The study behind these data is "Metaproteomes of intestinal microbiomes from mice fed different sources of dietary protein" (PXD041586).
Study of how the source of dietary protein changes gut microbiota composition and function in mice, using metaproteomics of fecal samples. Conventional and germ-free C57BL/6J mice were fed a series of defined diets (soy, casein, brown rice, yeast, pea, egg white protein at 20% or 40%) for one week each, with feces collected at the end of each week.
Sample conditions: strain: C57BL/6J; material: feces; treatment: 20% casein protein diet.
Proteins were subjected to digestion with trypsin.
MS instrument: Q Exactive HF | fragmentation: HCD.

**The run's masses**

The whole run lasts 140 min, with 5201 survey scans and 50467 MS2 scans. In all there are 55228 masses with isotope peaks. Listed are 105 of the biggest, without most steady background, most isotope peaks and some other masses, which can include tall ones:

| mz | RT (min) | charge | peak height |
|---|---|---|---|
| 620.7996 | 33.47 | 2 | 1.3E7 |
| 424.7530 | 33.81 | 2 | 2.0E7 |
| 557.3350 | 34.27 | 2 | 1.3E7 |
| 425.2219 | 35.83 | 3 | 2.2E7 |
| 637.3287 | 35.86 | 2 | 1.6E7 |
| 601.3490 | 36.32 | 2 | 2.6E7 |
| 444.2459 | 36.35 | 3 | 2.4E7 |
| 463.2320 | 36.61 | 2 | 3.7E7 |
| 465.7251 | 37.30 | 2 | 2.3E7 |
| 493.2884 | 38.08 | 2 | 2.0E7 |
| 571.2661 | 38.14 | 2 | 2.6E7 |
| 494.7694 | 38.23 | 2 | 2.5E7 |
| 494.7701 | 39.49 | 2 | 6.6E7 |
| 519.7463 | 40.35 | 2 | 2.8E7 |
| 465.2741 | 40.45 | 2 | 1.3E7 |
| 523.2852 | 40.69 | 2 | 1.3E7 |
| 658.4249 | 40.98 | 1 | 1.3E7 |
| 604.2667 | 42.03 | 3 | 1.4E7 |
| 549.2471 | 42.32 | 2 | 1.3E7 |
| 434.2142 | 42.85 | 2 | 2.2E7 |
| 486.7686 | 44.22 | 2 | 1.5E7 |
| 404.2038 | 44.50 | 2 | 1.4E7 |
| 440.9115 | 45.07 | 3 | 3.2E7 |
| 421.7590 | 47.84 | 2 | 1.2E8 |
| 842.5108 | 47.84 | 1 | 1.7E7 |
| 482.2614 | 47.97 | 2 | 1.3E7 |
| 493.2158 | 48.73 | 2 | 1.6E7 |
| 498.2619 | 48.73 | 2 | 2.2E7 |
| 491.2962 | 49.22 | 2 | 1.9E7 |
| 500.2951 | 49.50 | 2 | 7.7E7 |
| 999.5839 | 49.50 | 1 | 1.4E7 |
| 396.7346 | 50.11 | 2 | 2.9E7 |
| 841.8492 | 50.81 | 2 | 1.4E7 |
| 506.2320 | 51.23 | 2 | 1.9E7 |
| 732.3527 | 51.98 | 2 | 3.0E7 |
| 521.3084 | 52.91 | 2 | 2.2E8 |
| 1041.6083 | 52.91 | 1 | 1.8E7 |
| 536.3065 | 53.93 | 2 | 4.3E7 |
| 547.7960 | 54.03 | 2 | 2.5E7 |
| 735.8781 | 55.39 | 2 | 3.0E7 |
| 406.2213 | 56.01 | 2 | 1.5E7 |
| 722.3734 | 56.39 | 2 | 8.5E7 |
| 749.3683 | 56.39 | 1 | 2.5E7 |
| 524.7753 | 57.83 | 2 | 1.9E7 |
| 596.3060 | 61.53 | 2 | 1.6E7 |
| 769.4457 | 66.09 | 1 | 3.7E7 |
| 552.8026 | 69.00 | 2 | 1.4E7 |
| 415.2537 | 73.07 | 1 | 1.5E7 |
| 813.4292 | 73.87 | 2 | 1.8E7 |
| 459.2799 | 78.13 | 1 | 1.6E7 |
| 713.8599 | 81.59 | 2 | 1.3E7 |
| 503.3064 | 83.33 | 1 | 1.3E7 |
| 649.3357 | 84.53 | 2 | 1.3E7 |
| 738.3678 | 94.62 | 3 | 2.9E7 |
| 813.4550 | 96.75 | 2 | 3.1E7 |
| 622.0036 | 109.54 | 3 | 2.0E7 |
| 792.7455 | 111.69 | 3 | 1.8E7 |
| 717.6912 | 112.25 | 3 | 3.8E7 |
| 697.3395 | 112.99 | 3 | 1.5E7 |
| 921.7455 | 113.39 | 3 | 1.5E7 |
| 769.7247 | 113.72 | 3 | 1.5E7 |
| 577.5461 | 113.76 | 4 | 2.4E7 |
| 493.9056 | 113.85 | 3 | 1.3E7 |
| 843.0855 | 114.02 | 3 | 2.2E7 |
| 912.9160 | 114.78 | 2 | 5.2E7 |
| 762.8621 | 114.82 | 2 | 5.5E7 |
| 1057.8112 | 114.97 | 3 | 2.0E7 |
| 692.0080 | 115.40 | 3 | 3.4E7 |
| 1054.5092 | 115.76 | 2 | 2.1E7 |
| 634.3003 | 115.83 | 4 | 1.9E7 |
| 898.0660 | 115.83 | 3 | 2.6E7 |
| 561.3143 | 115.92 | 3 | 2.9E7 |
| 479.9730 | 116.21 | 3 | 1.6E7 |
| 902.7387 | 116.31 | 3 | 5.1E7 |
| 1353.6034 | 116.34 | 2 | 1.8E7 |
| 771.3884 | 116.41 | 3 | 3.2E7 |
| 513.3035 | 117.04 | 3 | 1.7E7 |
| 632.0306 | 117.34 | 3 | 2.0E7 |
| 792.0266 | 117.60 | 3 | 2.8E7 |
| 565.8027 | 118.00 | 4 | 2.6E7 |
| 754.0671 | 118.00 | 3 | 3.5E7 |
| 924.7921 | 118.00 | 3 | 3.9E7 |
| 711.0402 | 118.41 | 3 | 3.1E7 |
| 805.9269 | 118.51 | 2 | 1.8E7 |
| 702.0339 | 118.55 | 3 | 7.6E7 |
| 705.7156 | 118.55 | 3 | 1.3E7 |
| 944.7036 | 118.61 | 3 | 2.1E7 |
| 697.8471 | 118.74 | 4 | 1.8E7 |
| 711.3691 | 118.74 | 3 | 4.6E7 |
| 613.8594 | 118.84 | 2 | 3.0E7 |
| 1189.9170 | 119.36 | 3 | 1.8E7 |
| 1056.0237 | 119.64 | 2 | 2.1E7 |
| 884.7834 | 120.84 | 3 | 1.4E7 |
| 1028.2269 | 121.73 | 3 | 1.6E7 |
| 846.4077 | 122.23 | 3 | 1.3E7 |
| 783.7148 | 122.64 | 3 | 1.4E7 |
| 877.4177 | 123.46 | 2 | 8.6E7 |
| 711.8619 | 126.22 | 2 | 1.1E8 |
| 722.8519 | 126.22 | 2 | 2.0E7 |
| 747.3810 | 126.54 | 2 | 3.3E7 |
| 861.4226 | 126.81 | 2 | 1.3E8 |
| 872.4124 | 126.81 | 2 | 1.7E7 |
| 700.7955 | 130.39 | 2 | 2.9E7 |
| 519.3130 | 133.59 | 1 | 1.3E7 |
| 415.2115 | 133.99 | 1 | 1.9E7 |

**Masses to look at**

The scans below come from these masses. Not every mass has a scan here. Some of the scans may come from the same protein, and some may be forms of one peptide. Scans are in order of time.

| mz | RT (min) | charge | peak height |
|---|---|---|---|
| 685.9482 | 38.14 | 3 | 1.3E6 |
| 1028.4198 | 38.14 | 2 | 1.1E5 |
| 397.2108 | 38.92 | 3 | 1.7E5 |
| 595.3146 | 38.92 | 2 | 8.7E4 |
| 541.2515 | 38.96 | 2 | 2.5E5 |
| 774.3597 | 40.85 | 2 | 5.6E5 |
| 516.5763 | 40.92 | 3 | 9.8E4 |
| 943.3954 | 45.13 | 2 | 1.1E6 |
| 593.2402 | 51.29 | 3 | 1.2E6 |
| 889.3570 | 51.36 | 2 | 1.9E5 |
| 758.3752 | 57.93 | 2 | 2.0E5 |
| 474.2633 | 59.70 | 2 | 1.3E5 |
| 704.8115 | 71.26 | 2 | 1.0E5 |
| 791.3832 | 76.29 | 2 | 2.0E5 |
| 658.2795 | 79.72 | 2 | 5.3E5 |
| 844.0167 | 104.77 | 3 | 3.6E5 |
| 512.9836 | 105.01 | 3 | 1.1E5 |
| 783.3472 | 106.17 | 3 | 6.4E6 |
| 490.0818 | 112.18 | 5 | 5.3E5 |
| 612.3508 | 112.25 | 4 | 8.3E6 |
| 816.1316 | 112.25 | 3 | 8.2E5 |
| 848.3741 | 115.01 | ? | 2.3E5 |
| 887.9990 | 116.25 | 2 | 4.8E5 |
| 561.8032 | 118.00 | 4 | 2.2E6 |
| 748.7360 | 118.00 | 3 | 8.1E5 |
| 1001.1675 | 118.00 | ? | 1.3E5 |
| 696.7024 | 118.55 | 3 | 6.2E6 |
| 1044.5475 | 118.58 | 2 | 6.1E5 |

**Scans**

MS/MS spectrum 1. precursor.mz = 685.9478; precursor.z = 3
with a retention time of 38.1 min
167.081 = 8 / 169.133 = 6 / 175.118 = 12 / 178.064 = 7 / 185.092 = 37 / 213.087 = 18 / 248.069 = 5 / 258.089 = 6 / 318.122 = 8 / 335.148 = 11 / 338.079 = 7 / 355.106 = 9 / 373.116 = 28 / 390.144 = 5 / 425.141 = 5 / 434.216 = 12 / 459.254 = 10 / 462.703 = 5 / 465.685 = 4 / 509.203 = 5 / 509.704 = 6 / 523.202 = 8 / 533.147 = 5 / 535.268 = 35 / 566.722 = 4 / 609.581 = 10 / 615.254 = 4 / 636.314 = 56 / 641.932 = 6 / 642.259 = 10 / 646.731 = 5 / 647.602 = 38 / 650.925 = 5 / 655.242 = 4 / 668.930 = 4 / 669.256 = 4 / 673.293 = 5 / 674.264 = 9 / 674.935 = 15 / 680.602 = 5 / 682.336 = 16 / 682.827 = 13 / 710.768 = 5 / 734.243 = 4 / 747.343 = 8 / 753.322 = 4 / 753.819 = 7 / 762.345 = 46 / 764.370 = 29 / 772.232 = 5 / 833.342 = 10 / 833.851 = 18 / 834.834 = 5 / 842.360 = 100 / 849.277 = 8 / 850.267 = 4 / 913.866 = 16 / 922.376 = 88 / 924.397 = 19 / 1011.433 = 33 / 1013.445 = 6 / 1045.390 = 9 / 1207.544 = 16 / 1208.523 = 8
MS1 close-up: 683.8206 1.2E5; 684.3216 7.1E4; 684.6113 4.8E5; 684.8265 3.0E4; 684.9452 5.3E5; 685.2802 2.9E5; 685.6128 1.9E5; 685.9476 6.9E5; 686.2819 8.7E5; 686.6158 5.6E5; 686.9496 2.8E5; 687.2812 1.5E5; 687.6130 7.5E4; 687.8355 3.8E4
Candidate: DPC(+57.02)C(+57.02)C(+57.02)RPVSC(+57.02)QTTVC(+57.02)R
Match probability: 99%
Peak annotations: y1 175.12 | a2 185.09 | b2 213.09 | int(SC(+57.02)) 248.07 | int(PC(+57.02)) 258.09 | y2-NH3 318.12 | y2 335.15 | b3-H2O 355.11 | b3 373.12 | int(C(+57.02)QT) 390.14 | b6 2+ 425.14 | y3 434.22 | y7 2+ 462.70 | b8 2+ 523.20 | b4 533.15 | y4 535.27 | b9 2+ 566.72 | y14 3+ 615.25 | y5 636.31 | b10 2+ 646.73 | y15 3+ 647.60 | int(PVSC(+57.02)QT) 673.29 | y11 2+ 682.34 | b11 2+ 710.77 | y6-NH3 747.34 | y12 2+ 762.35 | y6 764.37 | y13-NH3 2+ 833.85 | y13 2+ 842.36 | b6 849.28 | y14-NH3 2+ 913.87 | y14 2+ 922.38 | y7 924.40 | y8 1011.43 | b8 1045.39 | y10 1207.54

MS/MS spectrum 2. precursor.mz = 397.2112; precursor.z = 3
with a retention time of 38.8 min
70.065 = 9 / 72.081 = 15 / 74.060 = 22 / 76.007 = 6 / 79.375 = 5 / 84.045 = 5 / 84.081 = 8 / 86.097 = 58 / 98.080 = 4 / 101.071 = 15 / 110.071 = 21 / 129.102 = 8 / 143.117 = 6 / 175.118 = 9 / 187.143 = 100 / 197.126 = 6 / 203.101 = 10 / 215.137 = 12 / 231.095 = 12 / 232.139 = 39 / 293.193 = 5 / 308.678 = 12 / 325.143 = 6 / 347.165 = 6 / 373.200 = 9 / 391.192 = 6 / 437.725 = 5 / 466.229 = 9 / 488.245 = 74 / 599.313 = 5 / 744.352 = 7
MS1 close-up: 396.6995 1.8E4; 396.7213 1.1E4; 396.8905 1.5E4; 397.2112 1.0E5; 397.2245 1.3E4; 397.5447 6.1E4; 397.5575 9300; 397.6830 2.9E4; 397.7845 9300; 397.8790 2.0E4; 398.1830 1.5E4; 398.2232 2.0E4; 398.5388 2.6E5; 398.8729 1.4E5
Candidate: TITEEIRDGR
Match probability: 99%
Peak annotations: a1 74.06 | E-H2O immonium 84.05 | L/I immonium 86.10 | y1 175.12 | a2 187.14 | b2-H2O 197.13 | int(TE-CO) 203.10 | b2 215.14 | int(TE) 231.10 | y2 232.14 | y5 2+ 308.68 | y3 347.17 | y6 2+ 373.20 | y7 2+ 437.73 | y8 2+ 488.25

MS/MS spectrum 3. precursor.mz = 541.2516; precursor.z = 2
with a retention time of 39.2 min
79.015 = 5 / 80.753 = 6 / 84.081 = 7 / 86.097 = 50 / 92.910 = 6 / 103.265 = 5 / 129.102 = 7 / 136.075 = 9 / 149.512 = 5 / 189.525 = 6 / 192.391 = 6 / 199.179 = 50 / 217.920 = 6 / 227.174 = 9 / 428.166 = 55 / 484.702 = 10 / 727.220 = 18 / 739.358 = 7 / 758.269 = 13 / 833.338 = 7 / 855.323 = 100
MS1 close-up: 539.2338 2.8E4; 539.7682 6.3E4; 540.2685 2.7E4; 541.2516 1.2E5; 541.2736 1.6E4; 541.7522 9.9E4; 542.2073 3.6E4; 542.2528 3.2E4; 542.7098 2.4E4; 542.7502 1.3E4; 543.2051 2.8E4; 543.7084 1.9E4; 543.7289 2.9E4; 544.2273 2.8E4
Candidate: LLPNEDC(+57.02)AK and a sodium ion in place of a proton (+21.982 Da), position not fixed by the fragments
Match probability: 40%
Other contenders: other - 60%
Peak annotations: K-NH3 immonium 84.08 | L/I immonium 86.10 | y1-H2O 129.10 | a2 199.18 | b2 227.17 | y7 2+ 428.17 | y8 2+ 484.70 | y6 758.27 | y7 855.32

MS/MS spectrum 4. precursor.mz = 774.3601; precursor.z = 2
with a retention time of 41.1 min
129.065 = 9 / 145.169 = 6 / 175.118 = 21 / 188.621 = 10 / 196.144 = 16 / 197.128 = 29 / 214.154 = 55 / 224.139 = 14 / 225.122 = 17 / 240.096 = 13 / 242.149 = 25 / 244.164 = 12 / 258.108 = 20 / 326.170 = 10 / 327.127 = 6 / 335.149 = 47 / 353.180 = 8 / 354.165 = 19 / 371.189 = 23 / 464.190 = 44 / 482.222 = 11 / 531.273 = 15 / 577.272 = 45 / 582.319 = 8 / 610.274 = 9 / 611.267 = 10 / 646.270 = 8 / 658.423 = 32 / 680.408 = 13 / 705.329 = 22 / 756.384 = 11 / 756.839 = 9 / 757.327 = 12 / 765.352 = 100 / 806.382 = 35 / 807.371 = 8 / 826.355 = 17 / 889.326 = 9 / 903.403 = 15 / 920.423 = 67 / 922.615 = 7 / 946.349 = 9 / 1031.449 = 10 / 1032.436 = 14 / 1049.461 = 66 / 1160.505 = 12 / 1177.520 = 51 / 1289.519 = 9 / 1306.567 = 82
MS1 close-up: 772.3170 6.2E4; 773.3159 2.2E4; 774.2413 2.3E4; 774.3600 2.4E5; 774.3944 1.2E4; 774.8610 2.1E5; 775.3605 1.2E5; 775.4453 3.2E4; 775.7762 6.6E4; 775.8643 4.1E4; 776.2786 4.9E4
Candidate: QLEQENTQLEC(+57.02)R
Match probability: 99%
Peak annotations: y1 175.12 | a2 214.15 | b2-H2O 224.14 | b2-NH3 225.12 | int(EQ-H2O) 240.10 | b2 242.15 | int(EQ) 258.11 | y2 335.15 | b3-H2O 353.18 | b3-NH3 354.17 | b3 371.19 | y3 464.19 | b4-NH3 482.22 | y4 577.27 | b5-H2O 610.27 | b5-NH3 611.27 | y5 705.33 | parent-H2O 2+ 765.35 | y6 806.38 | b7-NH3 826.36 | y7-NH3 903.40 | y7 920.42 | y8-H2O 1031.45 | y8-NH3 1032.44 | y8 1049.46 | y9-NH3 1160.51 | y9 1177.52 | y10 1306.57

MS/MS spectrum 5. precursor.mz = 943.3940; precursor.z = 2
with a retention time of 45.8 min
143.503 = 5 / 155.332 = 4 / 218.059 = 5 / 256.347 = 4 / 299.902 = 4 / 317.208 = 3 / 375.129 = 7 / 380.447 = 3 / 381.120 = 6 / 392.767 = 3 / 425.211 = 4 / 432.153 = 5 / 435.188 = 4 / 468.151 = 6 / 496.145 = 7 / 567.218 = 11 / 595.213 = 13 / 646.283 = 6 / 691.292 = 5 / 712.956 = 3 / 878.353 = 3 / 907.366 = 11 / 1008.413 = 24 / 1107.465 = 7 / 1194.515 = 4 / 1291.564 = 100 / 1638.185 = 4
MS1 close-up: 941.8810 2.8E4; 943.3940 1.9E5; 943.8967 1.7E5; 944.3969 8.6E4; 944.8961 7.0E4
Candidate: VDC(+57.02)GYPSVTSEQC(+57.02)NNR
Match probability: 99%
Peak annotations: int(C(+57.02)G) 218.06 | b3 375.13 | int(C(+57.02)GY) 381.12 | b4 432.15 | int(DC(+57.02)GY) 496.15 | a5 567.22 | b5 595.21 | y11 2+ 646.28 | y5 691.29 | y7 907.37 | y8 1008.41 | y9 1107.47 | y10 1194.52 | y11 1291.56

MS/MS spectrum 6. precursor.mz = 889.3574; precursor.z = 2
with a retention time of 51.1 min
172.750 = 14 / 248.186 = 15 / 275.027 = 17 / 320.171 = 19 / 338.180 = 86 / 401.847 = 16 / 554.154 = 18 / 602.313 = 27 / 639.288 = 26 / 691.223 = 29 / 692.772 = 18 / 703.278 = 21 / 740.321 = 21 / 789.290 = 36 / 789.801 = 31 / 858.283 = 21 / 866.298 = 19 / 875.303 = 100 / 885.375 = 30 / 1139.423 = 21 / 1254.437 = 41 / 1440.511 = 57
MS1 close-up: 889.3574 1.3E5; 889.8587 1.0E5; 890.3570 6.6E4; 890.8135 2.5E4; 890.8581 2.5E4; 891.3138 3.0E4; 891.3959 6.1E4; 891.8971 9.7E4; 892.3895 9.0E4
Candidate: SLHWDTYPSHC(+57.02)NTC(+57.02)
Match probability: 90%
Peak annotations: b3-H2O 320.17 | b3 338.18 | y4 554.15 | b5 639.29 | y5 691.22 | b11 2+ 692.77 | b6 740.32 | y12 2+ 789.29 | y7-NH3 858.28 | y7 875.30 | b7-H2O 885.38 | y9 1139.42 | y10 1254.44 | y11 1440.51

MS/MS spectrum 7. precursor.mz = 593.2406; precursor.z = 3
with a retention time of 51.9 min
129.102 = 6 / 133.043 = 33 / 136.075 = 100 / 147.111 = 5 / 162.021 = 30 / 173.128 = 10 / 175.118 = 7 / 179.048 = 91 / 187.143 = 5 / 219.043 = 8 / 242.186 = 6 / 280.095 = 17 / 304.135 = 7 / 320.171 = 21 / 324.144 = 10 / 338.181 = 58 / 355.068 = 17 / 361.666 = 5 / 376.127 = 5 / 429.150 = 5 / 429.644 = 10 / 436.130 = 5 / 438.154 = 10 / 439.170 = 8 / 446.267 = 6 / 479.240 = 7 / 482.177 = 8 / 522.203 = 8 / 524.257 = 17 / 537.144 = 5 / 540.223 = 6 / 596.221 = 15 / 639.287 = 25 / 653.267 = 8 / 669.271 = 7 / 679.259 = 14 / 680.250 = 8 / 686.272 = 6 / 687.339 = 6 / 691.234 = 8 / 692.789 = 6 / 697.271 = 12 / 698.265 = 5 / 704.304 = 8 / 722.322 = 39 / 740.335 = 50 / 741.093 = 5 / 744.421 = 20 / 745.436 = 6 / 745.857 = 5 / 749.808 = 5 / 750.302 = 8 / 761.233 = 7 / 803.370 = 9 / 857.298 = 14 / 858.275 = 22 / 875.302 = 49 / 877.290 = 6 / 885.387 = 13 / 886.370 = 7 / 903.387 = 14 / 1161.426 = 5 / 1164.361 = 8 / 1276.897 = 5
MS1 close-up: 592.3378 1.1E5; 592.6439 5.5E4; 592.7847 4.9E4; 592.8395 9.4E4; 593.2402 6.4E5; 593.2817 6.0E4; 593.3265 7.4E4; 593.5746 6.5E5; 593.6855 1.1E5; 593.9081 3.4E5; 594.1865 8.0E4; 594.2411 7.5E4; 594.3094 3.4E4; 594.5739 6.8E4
The same neutral mass as scan 6, in a different charge state. Shared peaks include that scan's b3, b5, b6, y5 and y7.
Candidate: SLHWDTYPSHC(+57.02)NTC(+57.02)
Match probability: 99%
Peak annotations: C(cam) immonium 133.04 | Y immonium 136.08 | a2 173.13 | y1 179.05 | y2 280.10 | b3-H2O 320.17 | int(HW) 324.14 | b3 338.18 | b6-H2O 2+ 361.67 | y3-H2O 376.13 | y7-H2O 2+ 429.15 | y7-NH3 2+ 429.64 | y7 2+ 438.15 | int(HWD) 439.17 | int(PSHC(+57.02)) 482.18 | b4 524.26 | y4-NH3 537.14 | int(PSHC(+57.02)N) 596.22 | b5 639.29 | y5 691.23 | b11 2+ 692.79 | int(PSHC(+57.02)NT) 697.27 | b6-H2O 722.32 | b6 740.34 | b12 2+ 749.81 | b12 2+ 13C 750.30 | y6-NH3 761.23 | y7-H2O 857.30 | y7-NH3 858.28 | y7 875.30 | b7-H2O 885.39 | b7 903.39

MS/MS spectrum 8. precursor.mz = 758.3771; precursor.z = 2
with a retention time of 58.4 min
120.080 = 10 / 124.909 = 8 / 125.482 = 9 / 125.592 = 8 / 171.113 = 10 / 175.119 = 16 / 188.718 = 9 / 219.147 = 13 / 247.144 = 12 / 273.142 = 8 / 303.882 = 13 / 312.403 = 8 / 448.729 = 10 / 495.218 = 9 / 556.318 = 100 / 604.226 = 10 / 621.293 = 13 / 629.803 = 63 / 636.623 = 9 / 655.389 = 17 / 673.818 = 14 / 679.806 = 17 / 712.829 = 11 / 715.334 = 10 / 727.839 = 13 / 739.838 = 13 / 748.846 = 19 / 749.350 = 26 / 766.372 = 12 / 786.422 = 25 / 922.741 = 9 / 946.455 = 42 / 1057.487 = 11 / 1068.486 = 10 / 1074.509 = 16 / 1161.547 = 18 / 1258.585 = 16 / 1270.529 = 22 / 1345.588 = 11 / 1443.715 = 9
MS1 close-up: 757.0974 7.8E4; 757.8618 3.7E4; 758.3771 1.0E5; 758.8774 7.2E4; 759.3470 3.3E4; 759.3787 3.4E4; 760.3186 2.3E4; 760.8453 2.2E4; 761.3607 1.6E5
Candidate: GLSPSQC(+57.02)MVPANVR
Match probability: 99%
Peak annotations: b2 171.11 | y1 175.12 | y5 556.32 | y11-NH3 2+ 621.29 | y11 2+ 629.80 | y6 655.39 | y7 786.42 | y8 946.46 | b10 1057.49 | y9 1074.51 | y10 1161.55 | y11 1258.59

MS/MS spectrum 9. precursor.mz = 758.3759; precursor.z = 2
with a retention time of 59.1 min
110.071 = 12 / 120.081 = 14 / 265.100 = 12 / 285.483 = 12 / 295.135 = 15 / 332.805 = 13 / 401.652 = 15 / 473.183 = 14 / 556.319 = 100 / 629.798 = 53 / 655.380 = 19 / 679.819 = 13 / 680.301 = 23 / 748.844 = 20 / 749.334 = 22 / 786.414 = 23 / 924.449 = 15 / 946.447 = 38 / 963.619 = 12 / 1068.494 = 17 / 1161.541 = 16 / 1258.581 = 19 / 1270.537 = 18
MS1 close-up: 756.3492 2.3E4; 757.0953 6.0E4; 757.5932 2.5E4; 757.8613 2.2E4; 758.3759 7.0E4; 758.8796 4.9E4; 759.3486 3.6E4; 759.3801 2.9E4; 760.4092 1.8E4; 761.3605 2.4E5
The same precursor as scan 8. Shared peaks include that scan's y5, y6, y7, y8, y10, y11 and y11 2+.
Candidate: GLSPSQC(+57.02)MVPANVR
Match probability: 90%
Peak annotations: y5 556.32 | y11 2+ 629.80 | y6 655.38 | y7 786.41 | y8 946.45 | y10 1161.54 | y11 1258.58

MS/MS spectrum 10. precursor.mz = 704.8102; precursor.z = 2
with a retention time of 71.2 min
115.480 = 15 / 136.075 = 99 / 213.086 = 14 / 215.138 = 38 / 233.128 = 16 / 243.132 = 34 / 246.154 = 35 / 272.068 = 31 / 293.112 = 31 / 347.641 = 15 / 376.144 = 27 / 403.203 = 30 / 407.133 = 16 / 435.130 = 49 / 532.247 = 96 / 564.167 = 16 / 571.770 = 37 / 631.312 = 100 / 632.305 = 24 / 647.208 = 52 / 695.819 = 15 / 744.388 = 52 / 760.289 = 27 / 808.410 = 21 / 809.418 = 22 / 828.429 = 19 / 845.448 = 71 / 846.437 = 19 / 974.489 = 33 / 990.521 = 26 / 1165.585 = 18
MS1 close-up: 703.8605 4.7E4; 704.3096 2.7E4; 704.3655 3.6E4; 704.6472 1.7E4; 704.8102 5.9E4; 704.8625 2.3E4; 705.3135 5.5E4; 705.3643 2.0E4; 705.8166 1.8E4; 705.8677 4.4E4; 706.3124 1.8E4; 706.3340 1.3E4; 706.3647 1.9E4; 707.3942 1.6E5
Candidate: C(+57.02)Q(-17.03)YETLVENNR
Match probability: 75%
Other contenders: other - 25%
Peak annotations: Y immonium 136.08 | int(TL) 215.14 | b2 272.07 | int(YE) 293.11 | y3 403.20 | a3 407.13 | b3 435.13 | y4 532.25 | b4 564.17 | y5 631.31 | b5-H2O 647.21 | parent-H2O 2+ 695.82 | y6 744.39 | b6-H2O 760.29 | y7-NH3 828.43 | y7 845.45 | y8 974.49

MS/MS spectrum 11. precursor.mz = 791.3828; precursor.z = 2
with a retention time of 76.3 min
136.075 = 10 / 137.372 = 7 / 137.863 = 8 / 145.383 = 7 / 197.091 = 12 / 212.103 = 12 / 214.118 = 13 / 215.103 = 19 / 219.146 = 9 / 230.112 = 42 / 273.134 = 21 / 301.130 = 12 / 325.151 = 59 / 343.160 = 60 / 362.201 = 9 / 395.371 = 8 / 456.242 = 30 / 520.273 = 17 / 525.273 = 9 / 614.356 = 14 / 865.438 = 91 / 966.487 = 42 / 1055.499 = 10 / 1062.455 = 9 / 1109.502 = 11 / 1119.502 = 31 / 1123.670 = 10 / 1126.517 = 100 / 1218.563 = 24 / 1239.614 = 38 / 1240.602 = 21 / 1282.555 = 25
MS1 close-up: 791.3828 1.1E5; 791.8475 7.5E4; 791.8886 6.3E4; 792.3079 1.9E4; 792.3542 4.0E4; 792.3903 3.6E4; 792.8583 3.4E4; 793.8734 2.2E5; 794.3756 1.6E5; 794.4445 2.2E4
Candidate: (+42.01)-ATQIC(+57.02)TPTFSAGSAK
Match probability: 99%
Peak annotations: b2-H2O 197.09 | int(TQ-H2O) 212.10 | b2 215.10 | int(TQ) 230.11 | b3-H2O 325.15 | b3 343.16 | y4 362.20 | b4 456.24 | y6 520.27 | y9 865.44 | y10 966.49 | y11-NH3 1109.50 | y11 1126.52 | y12 1239.61

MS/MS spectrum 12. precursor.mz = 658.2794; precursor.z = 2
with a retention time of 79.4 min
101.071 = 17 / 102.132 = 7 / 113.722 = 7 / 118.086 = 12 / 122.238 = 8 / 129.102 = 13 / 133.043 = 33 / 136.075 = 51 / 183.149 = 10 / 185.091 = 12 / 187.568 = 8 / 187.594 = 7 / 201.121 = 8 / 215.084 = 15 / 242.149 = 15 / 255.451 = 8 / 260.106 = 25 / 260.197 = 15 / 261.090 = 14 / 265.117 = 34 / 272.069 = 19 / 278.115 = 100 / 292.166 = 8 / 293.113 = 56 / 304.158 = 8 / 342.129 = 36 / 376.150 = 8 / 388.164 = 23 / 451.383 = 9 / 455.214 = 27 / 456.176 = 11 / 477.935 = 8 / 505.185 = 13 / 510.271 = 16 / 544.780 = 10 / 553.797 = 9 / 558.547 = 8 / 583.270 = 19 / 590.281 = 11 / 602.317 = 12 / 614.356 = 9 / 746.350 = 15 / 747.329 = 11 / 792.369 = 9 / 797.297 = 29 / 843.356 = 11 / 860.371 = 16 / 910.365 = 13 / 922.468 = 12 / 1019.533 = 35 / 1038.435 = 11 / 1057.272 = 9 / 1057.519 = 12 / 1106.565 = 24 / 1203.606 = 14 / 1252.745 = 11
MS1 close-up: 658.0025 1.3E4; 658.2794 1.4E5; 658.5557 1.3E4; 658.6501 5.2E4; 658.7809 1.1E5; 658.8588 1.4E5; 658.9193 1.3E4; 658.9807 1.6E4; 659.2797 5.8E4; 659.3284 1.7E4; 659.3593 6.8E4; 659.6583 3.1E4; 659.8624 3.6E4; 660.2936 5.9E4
Candidate: YEYPDELQC(+57.02)V
Match probability: 99%
Peak annotations: Q immonium 101.07 | y1 118.09 | C(cam) immonium 133.04 | Y immonium 136.08 | y2-H2O 260.11 | a2 265.12 | y2 278.12 | b2 293.11 | int(PDE) 342.13 | int(YPD) 376.15 | y3-H2O 388.16 | int(PDEL) 455.21 | b3 456.18 | int(PDELQ) 583.27 | b6 797.30 | y7-NH3 843.36 | y7 860.37 | b7 910.37 | b8 1038.44

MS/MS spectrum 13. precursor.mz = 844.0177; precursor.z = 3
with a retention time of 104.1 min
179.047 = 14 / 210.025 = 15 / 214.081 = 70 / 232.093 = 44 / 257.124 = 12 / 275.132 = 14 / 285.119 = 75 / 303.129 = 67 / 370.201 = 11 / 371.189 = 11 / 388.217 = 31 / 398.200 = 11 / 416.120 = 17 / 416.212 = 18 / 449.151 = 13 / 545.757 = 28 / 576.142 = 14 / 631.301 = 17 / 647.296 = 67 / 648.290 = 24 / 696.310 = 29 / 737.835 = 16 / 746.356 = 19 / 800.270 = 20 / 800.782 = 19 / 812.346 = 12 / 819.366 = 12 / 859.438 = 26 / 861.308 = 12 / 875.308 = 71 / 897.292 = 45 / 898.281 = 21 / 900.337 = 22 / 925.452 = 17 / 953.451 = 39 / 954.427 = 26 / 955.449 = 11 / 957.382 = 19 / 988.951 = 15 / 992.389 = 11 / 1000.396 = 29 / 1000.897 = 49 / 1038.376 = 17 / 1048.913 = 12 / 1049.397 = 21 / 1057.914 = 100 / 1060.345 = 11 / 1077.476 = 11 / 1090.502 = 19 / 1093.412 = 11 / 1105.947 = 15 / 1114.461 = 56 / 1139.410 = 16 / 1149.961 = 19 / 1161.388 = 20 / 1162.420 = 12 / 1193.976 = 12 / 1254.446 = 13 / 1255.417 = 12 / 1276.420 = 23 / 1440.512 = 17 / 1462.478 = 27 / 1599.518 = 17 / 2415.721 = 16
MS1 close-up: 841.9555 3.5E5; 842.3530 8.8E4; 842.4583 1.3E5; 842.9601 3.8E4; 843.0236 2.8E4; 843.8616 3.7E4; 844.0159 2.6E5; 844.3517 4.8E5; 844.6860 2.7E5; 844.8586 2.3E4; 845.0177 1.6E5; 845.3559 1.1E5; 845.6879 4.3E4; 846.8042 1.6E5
Candidate: none found

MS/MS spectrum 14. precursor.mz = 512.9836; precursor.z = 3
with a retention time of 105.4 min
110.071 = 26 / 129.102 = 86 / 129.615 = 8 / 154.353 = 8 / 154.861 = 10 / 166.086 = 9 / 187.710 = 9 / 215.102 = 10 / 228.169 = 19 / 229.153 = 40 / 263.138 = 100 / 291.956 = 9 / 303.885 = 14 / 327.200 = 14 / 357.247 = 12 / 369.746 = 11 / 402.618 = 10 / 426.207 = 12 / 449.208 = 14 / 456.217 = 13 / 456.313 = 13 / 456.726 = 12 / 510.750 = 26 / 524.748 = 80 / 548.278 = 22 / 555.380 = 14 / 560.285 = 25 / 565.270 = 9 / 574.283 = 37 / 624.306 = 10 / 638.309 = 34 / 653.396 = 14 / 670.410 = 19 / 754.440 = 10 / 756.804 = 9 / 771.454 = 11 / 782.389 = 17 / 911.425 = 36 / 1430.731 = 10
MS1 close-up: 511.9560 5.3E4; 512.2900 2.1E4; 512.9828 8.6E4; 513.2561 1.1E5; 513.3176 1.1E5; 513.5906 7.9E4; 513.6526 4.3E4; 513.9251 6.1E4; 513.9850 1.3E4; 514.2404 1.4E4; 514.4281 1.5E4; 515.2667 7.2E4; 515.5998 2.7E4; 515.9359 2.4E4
Candidate: LKKPADITDVVKPI
Match probability: 99%
Peak annotations: y2 229.15 | b6 2+ 327.20 | y3 357.25 | y4 456.31 | y5 555.38 | b6 653.40 | y6 670.41 | y7 771.45

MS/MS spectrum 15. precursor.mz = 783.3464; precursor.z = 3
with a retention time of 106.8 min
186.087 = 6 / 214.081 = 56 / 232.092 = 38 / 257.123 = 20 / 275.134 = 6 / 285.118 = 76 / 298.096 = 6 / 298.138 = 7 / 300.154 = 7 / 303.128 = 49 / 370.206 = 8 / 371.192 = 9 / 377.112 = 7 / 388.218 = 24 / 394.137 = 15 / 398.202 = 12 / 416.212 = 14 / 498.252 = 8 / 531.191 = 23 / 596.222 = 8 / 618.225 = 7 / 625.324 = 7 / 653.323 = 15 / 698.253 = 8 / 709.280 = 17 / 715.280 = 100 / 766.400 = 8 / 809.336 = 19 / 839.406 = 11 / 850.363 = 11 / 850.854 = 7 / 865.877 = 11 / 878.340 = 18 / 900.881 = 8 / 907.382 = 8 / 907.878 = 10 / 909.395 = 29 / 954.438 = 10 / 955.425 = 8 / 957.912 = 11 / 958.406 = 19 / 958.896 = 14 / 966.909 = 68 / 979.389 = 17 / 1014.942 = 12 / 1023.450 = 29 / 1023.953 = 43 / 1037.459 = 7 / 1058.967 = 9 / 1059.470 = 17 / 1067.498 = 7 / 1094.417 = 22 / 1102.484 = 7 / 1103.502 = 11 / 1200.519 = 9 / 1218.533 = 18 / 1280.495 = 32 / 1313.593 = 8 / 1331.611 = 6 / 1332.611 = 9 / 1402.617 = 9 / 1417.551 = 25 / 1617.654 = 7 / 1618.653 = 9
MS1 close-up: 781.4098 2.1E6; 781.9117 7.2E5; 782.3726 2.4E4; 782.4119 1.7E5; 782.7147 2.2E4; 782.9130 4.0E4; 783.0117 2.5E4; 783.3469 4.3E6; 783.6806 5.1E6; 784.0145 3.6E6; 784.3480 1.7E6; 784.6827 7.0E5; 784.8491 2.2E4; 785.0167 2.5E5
Candidate: SGSAIDSISLHWDTYPSHC(+57.02)NT
Match probability: 99%
Peak annotations: b3-H2O 214.08 | b3 232.09 | a4 275.13 | b4-H2O 285.12 | int(HC(+57.02)) 298.10 | int(AID) 300.15 | b4 303.13 | y3-NH3 377.11 | a5 388.22 | y3 394.14 | b5-H2O 398.20 | b5 416.21 | y4 531.19 | int(PSHC(+57.02)N) 596.22 | y5 618.23 | y6-NH3 698.25 | y11 2+ 709.28 | y6 715.28 | y13 2+ 809.34 | y14 2+ 865.88 | y7 878.34 | y15-NH3 2+ 900.88 | y15 2+ 909.40 | y16 2+ 966.91 | y8 979.39 | y17-NH3 2+ 1014.94 | y17 2+ 1023.45 | y17 2+ 13C 1023.95 | y18 2+ 1058.97 | y18 2+ 13C 1059.47 | y9 1094.42 | y19 2+ 1102.48 | y10 1280.50 | y11 1417.55 | y13 1617.65 | y13 13C 1618.65

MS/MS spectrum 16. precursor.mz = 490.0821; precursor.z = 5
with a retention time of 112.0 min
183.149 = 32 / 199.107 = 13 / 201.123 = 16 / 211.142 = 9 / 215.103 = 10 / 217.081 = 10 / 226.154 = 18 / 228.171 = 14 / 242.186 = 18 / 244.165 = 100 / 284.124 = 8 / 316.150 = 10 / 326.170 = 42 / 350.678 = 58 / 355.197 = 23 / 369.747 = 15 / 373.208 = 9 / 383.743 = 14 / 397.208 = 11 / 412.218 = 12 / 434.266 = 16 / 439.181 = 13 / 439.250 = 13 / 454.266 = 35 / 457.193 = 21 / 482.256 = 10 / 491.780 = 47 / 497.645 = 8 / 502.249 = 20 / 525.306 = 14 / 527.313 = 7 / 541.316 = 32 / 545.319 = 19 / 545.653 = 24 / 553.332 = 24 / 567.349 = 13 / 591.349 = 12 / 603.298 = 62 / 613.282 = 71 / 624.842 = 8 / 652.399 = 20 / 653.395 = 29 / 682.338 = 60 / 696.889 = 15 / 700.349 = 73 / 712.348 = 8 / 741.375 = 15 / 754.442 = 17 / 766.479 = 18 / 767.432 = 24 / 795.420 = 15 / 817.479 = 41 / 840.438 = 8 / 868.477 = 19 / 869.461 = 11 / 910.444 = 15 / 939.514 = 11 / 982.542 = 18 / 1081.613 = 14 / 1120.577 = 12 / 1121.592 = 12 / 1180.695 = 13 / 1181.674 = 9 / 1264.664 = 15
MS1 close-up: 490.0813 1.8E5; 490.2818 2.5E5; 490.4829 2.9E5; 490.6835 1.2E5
Candidate: LKKPADITDVVKPIDLPTEEPK
Match probability: 99%
Peak annotations: int(PI-CO) 183.15 | int(PT) 199.11 | int(PI) 211.14 | int(DV) 215.10 | int(TD) 217.08 | y2-H2O 226.15 | int(VK) 228.17 | b2 242.19 | y2 244.17 | int(PAD) 284.12 | int(TDV) 316.15 | int(PID) 326.17 | y6 2+ 350.68 | y3-H2O 355.20 | y3 373.21 | b7 2+ 383.74 | int(PADI) 397.21 | int(KPAD) 412.22 | b8 2+ 434.27 | int(KPID) 454.27 | int(PTEE) 457.19 | b9 2+ 491.78 | y4 502.25 | b10 2+ 541.32 | b15 3+ 545.32 | b15 3+ 13C 545.65 | y5 603.30 | int(PADITD) 613.28 | y11-H2O 2+ 624.84 | b6 653.40 | y6-H2O 682.34 | y6 700.35 | b7 766.48 | b21 3+ 767.43 | y7-H2O 795.42 | b15 2+ 817.48 | y8-H2O 910.44 | b9 982.54 | b10 1081.61 | y10-H2O 1120.58 | b11 1180.70

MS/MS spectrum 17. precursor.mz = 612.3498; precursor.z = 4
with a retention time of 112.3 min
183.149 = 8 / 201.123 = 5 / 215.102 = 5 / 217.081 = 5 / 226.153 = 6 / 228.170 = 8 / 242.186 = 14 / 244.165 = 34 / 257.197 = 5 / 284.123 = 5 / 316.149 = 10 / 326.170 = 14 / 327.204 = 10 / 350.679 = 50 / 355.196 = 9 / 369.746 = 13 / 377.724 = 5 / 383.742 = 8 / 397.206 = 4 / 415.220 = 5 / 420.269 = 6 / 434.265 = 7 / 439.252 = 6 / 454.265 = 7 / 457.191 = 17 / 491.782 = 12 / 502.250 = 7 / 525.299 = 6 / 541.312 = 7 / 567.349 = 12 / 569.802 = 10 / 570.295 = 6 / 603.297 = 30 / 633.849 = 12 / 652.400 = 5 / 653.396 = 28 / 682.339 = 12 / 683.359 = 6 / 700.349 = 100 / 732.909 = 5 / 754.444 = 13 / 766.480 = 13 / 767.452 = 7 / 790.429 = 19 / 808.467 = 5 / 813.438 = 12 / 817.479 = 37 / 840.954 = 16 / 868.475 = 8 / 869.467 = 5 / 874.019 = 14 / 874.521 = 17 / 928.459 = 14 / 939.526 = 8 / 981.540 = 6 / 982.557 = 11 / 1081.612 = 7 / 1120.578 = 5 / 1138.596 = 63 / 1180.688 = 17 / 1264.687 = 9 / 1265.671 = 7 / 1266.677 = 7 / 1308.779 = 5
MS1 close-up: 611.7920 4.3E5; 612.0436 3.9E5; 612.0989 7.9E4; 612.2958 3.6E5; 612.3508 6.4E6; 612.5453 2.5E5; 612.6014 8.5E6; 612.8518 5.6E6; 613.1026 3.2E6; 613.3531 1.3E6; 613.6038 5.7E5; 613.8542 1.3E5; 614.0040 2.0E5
The same neutral mass as scan 16, in a different charge state and at about the same time. The peaks in common include scan 16's b10 2+, b11, b15 2+, y2, y4, y5, y6 and y6 2+.
Candidate: LKKPADITDVVKPIDLPTEEPK
Match probability: 99%
Peak annotations: int(DV) 215.10 | int(TD) 217.08 | y2-H2O 226.15 | int(VK) 228.17 | b2 242.19 | y2 244.17 | int(KK) 257.20 | int(PAD) 284.12 | int(TDV) 316.15 | int(PID) 326.17 | b6 2+ 327.20 | y6 2+ 350.68 | y3-H2O 355.20 | b7 2+ 383.74 | int(PADI) 397.21 | int(TDVV) 415.22 | b8 2+ 434.27 | int(PIDL) 439.25 | int(KPID) 454.27 | int(PTEE) 457.19 | b9 2+ 491.78 | y4 502.25 | b10 2+ 541.31 | y10 2+ 569.80 | y5 603.30 | y11 2+ 633.85 | b6 653.40 | y6-H2O 682.34 | y6 700.35 | y13 2+ 732.91 | b7 766.48 | y14 2+ 790.43 | b15-H2O 2+ 808.47 | y7 813.44 | b15 2+ 817.48 | y15 2+ 840.95 | b16 2+ 874.02 | b16 2+ 13C 874.52 | y8 928.46 | b9 982.56 | b10 1081.61 | y10-H2O 1120.58 | y10 1138.60 | b11 1180.69 | y11 1266.68 | b12 1308.78

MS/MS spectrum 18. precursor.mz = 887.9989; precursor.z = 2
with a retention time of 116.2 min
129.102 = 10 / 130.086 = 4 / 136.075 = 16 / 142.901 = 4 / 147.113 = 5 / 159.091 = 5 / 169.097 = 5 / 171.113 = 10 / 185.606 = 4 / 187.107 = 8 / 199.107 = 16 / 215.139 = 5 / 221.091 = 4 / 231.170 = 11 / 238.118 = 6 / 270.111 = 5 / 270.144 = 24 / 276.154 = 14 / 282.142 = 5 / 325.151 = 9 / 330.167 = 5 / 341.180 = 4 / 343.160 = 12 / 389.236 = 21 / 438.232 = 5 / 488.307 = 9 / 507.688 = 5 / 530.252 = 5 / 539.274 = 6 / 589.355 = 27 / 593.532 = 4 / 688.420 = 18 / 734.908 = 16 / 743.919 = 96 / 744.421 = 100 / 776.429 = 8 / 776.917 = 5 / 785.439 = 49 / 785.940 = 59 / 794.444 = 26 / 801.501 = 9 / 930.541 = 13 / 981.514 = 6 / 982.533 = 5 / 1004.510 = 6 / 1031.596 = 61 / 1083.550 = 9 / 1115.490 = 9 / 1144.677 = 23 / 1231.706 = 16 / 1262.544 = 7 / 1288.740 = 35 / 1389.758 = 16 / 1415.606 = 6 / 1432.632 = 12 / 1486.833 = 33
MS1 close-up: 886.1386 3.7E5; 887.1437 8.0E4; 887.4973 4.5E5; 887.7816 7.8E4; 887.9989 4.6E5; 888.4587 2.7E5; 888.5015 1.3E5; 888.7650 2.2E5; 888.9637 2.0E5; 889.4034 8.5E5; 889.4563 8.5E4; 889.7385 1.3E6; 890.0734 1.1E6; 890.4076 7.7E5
Candidate: not identified

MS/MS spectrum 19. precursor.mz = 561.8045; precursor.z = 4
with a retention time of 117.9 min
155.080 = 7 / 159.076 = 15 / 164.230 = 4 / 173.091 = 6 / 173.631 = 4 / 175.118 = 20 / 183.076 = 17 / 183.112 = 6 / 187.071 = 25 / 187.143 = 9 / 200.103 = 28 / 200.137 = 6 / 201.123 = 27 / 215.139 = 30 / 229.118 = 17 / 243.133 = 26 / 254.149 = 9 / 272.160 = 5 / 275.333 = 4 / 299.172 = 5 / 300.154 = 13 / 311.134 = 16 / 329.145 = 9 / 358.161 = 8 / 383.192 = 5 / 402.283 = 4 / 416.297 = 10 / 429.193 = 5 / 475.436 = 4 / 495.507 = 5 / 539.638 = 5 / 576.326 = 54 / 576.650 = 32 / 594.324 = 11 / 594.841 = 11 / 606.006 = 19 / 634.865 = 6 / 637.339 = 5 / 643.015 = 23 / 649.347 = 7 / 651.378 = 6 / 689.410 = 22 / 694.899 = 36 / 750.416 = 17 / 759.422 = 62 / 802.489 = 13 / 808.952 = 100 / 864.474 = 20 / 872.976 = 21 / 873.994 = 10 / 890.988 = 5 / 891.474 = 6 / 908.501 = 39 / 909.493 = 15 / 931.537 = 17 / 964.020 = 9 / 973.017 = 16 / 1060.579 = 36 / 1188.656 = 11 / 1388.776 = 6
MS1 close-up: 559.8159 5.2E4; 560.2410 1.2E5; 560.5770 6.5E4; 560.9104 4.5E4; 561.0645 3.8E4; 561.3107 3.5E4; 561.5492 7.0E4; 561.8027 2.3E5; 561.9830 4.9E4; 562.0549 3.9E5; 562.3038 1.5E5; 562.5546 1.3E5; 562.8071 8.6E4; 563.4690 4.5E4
Candidate: ADLEAQVESLKEELLC(+57.02)LKR
Match probability: 99%
Peak annotations: a2 159.08 | y1 175.12 | int(SL-H2O) 183.11 | b2 187.07 | int(AQ) 200.10 | y3-NH3 2+ 200.14 | int(SL) 201.12 | int(LE-CO) 215.14 | int(DL) 229.12 | int(LE) 243.13 | a3 272.16 | int(AQV) 299.17 | b3 300.15 | int(EAQ-H2O) 311.13 | int(EAQ) 329.15 | int(DLE) 358.16 | y3 416.30 | b4 429.19 | y13 3+ 539.64 | y4 576.33 | y9 2+ 594.84 | y15 3+ 606.01 | y10 2+ 651.38 | y5 689.41 | y11 2+ 694.90 | y12-H2O 2+ 750.42 | y12 2+ 759.42 | y6 802.49 | y13 2+ 808.95 | y14-NH3 2+ 864.47 | y14 2+ 872.98 | y15 2+ 908.50 | y7 931.54 | y16-H2O 2+ 964.02 | y16 2+ 973.02 | y8 1060.58 | y11 1388.78

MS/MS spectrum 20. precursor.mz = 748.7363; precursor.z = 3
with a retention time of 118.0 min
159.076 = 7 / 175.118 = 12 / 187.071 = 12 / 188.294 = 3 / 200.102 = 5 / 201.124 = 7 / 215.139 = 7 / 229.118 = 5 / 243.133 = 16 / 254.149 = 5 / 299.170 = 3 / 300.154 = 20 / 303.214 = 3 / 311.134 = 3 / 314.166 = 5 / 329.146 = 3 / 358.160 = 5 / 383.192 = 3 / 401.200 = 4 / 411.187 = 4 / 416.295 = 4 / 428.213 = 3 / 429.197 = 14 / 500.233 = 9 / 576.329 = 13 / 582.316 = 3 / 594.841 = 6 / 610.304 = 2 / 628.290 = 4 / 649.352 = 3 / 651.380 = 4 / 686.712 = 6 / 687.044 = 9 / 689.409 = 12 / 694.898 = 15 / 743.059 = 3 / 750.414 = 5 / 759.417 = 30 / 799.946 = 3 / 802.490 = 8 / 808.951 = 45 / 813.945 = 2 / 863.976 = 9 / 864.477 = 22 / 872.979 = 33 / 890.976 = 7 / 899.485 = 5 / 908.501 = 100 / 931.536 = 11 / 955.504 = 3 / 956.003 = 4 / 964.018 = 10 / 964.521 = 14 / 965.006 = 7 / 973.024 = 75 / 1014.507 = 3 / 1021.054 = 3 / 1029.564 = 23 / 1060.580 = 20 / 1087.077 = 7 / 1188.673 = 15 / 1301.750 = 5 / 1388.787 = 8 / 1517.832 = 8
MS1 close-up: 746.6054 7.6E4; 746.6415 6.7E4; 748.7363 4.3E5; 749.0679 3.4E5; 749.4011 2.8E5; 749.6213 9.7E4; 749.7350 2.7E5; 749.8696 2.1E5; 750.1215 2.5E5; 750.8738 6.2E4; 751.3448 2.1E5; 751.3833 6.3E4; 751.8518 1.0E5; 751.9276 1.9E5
Same neutral mass as scan 19, in a different charge state and at about the same time. Shared peaks include that scan's y10 2+, y11, y11 2+, y12 2+, y13 2+, y14 2+, y15 2+ and y16 2+.
Candidate: ADLEAQVESLKEELLC(+57.02)LKR
Match probability: 99%
Peak annotations: a2 159.08 | y1 175.12 | b2 187.07 | int(AQ) 200.10 | int(SL) 201.12 | int(LE-CO) 215.14 | int(DL) 229.12 | int(LE) 243.13 | int(AQV) 299.17 | b3 300.15 | y2 303.21 | int(EAQ-H2O) 311.13 | int(EAQ) 329.15 | int(DLE) 358.16 | a4 401.20 | b4-H2O 411.19 | y3 416.30 | int(EAQV) 428.21 | b4 429.20 | b5 500.23 | y4 576.33 | y9 2+ 594.84 | b6 628.29 | y10 2+ 651.38 | y17 3+ 686.71 | y17 3+ 13C 687.04 | y5 689.41 | y11 2+ 694.90 | parent-NH3 3+ 743.06 | y12-H2O 2+ 750.41 | y12 2+ 759.42 | y13-H2O 2+ 799.95 | y6 802.49 | y13 2+ 808.95 | y14-H2O 2+ 863.98 | y14-NH3 2+ 864.48 | y14 2+ 872.98 | y15 2+ 908.50 | y7 931.54 | y16-H2O 2+ 964.02 | y16-H2O 2+ 13C 964.52 | y16 2+ 973.02 | y17-NH3 2+ 1021.05 | y17 2+ 1029.56 | y8 1060.58 | y18 2+ 1087.08 | y9 1188.67 | y10 1301.75 | y11 1388.79 | y12 1517.83

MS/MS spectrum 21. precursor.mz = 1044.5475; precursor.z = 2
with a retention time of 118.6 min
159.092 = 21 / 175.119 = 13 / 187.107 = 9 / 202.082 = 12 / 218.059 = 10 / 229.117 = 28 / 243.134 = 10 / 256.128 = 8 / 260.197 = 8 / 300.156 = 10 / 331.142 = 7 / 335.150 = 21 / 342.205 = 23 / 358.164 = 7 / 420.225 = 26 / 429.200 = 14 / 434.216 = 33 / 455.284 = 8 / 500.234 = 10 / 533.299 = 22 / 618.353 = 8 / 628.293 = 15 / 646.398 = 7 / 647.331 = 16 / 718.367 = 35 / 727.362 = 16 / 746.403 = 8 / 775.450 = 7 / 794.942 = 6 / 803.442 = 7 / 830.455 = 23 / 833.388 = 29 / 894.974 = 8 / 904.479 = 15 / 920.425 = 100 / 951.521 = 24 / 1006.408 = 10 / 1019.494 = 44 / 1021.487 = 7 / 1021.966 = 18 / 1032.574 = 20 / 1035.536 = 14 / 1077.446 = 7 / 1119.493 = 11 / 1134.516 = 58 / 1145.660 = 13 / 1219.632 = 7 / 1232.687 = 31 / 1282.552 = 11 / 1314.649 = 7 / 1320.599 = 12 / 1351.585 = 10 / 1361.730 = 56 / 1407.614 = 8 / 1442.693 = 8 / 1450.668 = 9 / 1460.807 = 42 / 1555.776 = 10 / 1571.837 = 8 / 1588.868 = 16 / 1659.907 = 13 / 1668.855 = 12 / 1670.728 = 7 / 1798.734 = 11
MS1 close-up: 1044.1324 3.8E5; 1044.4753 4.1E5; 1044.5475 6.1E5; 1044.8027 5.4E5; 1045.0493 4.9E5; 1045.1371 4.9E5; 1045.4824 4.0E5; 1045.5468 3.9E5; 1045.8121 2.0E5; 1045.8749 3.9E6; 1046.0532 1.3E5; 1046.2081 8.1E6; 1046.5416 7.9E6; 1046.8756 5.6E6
Compared with scan 20, this peptide measures about 156.11 Da lighter. The peaks in common include that scan's b3, b4, b5 and b6. Moved by the same mass: that scan's y4 to 420.23 (y3 here), y6 to 646.40 (y5 here), y8 to 904.48 (y7 here), y9 to 1032.57 (y8 here), y10 to 1145.66 (y9 here).
Candidate: ADLEAQVESLKEELLC(+57.02)LK
Match probability: 99%
Peak annotations: y2 260.20 | b3 300.16 | int(DLE) 358.16 | y3 420.23 | b4 429.20 | b5 500.23 | b6 628.29 | y5 646.40 | b7 727.36 | y6 775.45 | y13 2+ 794.94 | y14 2+ 830.46 | y15 2+ 894.97 | y7 904.48 | y16 2+ 951.52 | y8 1032.57 | parent-H2O 2+ 1035.54 | y9 1145.66 | y10 1232.69 | y11 1361.73 | b13 1442.69 | y12 1460.81 | b14 1555.78 | y13-NH3 1571.84 | y13 1588.87 | y14 1659.91 | b15 1668.86
Probable co-eluting peptide: VEILYQGSWGTVC(+57.02)DDSWDVSDANVVC(+57.02)R, 3+, precursor 1044.14. Ions: y1 175.12 | b2 229.12 | y2 335.15 | b3 342.21 | y3 434.22 | b4 455.28 | b5 618.35 | y5 647.33 | y6 718.37 | b6 746.40 | y7 833.39 | y8 920.43 | y9 1019.49 | y10 1134.52 | y11 1320.60

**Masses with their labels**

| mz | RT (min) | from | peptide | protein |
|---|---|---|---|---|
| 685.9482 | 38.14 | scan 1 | DPC(+57.02)C(+57.02)C(+57.02)RPVSC(+57.02)QTTVC(+57.02)R | Krtap2-4 (or a close relative), a contaminant |
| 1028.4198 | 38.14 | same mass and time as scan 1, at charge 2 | DPC(+57.02)C(+57.02)C(+57.02)RPVSC(+57.02)QTTVC(+57.02)R | Krtap2-4 (or a close relative), a contaminant |
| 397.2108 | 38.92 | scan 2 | TITEEIRDGR | Krt36 (or a close relative), a contaminant |
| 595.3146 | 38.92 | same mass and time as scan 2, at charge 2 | TITEEIRDGR | Krt36 (or a close relative), a contaminant |
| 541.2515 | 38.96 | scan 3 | LLPNEDC(+57.02)AK, carrying a sodium ion in place of a proton (+21.982 Da) at an undetermined site (only a guess) | Klk1 (or a close relative), if the peptide is right |
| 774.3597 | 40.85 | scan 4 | QLEQENTQLEC(+57.02)R | Krt36 (or a close relative), a contaminant |
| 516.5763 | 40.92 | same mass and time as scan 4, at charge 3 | QLEQENTQLEC(+57.02)R | Krt36 (or a close relative), a contaminant |
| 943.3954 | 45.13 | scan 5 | VDC(+57.02)GYPSVTSEQC(+57.02)NNR | Tff3 |
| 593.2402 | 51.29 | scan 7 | SLHWDTYPSHC(+57.02)NTC(+57.02) | Zg16 |
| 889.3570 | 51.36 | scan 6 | SLHWDTYPSHC(+57.02)NTC(+57.02) | Zg16 |
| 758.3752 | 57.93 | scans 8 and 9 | GLSPSQC(+57.02)MVPANVR | Tff3 |
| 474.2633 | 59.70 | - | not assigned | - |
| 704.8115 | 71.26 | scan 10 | C(+57.02)Q(-17.03)YETLVENNR (uncertain) | Krt36 (or a close relative), a contaminant, if the peptide is right |
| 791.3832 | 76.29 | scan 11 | (+42.01)-ATQIC(+57.02)TPTFSAGSAK | Krt36 (or a close relative), a contaminant |
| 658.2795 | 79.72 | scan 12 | YEYPDELQC(+57.02)V | Klk1 |
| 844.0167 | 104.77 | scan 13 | not assigned | - |
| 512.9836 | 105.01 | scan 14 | LKKPADITDVVKPI | Klk1 (or a close relative) |
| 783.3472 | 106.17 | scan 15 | SGSAIDSISLHWDTYPSHC(+57.02)NT | Zg16 |
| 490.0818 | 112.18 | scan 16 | LKKPADITDVVKPIDLPTEEPK | Klk1 (or a close relative) |
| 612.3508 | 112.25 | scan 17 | LKKPADITDVVKPIDLPTEEPK | Klk1 (or a close relative) |
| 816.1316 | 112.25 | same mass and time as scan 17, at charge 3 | LKKPADITDVVKPIDLPTEEPK | Klk1 (or a close relative) |
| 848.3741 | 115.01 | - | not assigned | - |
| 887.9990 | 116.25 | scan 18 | not assigned | - |
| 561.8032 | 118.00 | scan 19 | ADLEAQVESLKEELLC(+57.02)LKR | Krt36 (or a close relative), a contaminant |
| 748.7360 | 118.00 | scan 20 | ADLEAQVESLKEELLC(+57.02)LKR | Krt36 (or a close relative), a contaminant |
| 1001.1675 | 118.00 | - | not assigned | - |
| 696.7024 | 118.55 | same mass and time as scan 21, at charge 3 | ADLEAQVESLKEELLC(+57.02)LK | Krt36 (or a close relative), a contaminant |
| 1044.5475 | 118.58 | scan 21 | ADLEAQVESLKEELLC(+57.02)LK | Krt36 (or a close relative), a contaminant |

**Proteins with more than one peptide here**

- Scans 2, 4, 11, 19, 20 and 21: 5 peptides of Keratin, type I cuticular Ha6 (Krt36, B1AQ75, Mus musculus), a common contaminant. These scans cover residues 2-16, 113-124, 211-229 and 451-460 of its 473 residues. 2 of the peptides could also come from a close relative. Scan 10 may belong here too.
- Scans 5, 8 and 9: 2 peptides of Trefoil factor 3 (Tff3, Q62395, Mus musculus). These scans cover residues 27-56 of its 81 residues.
- Scans 6, 7 and 15: 2 peptides of Zymogen granule membrane protein 16 (Zg16, Q8K0C5, Mus musculus). These scans cover residues 146-167 of its 167 residues.
- Scans 12, 14, 16 and 17: 3 peptides of Kallikrein-1 (Klk1, P15947, Mus musculus). These scans cover residues 126-147 and 165-174 of its 261 residues. 2 of the peptides could also come from a close relative. Scan 3 may belong here too.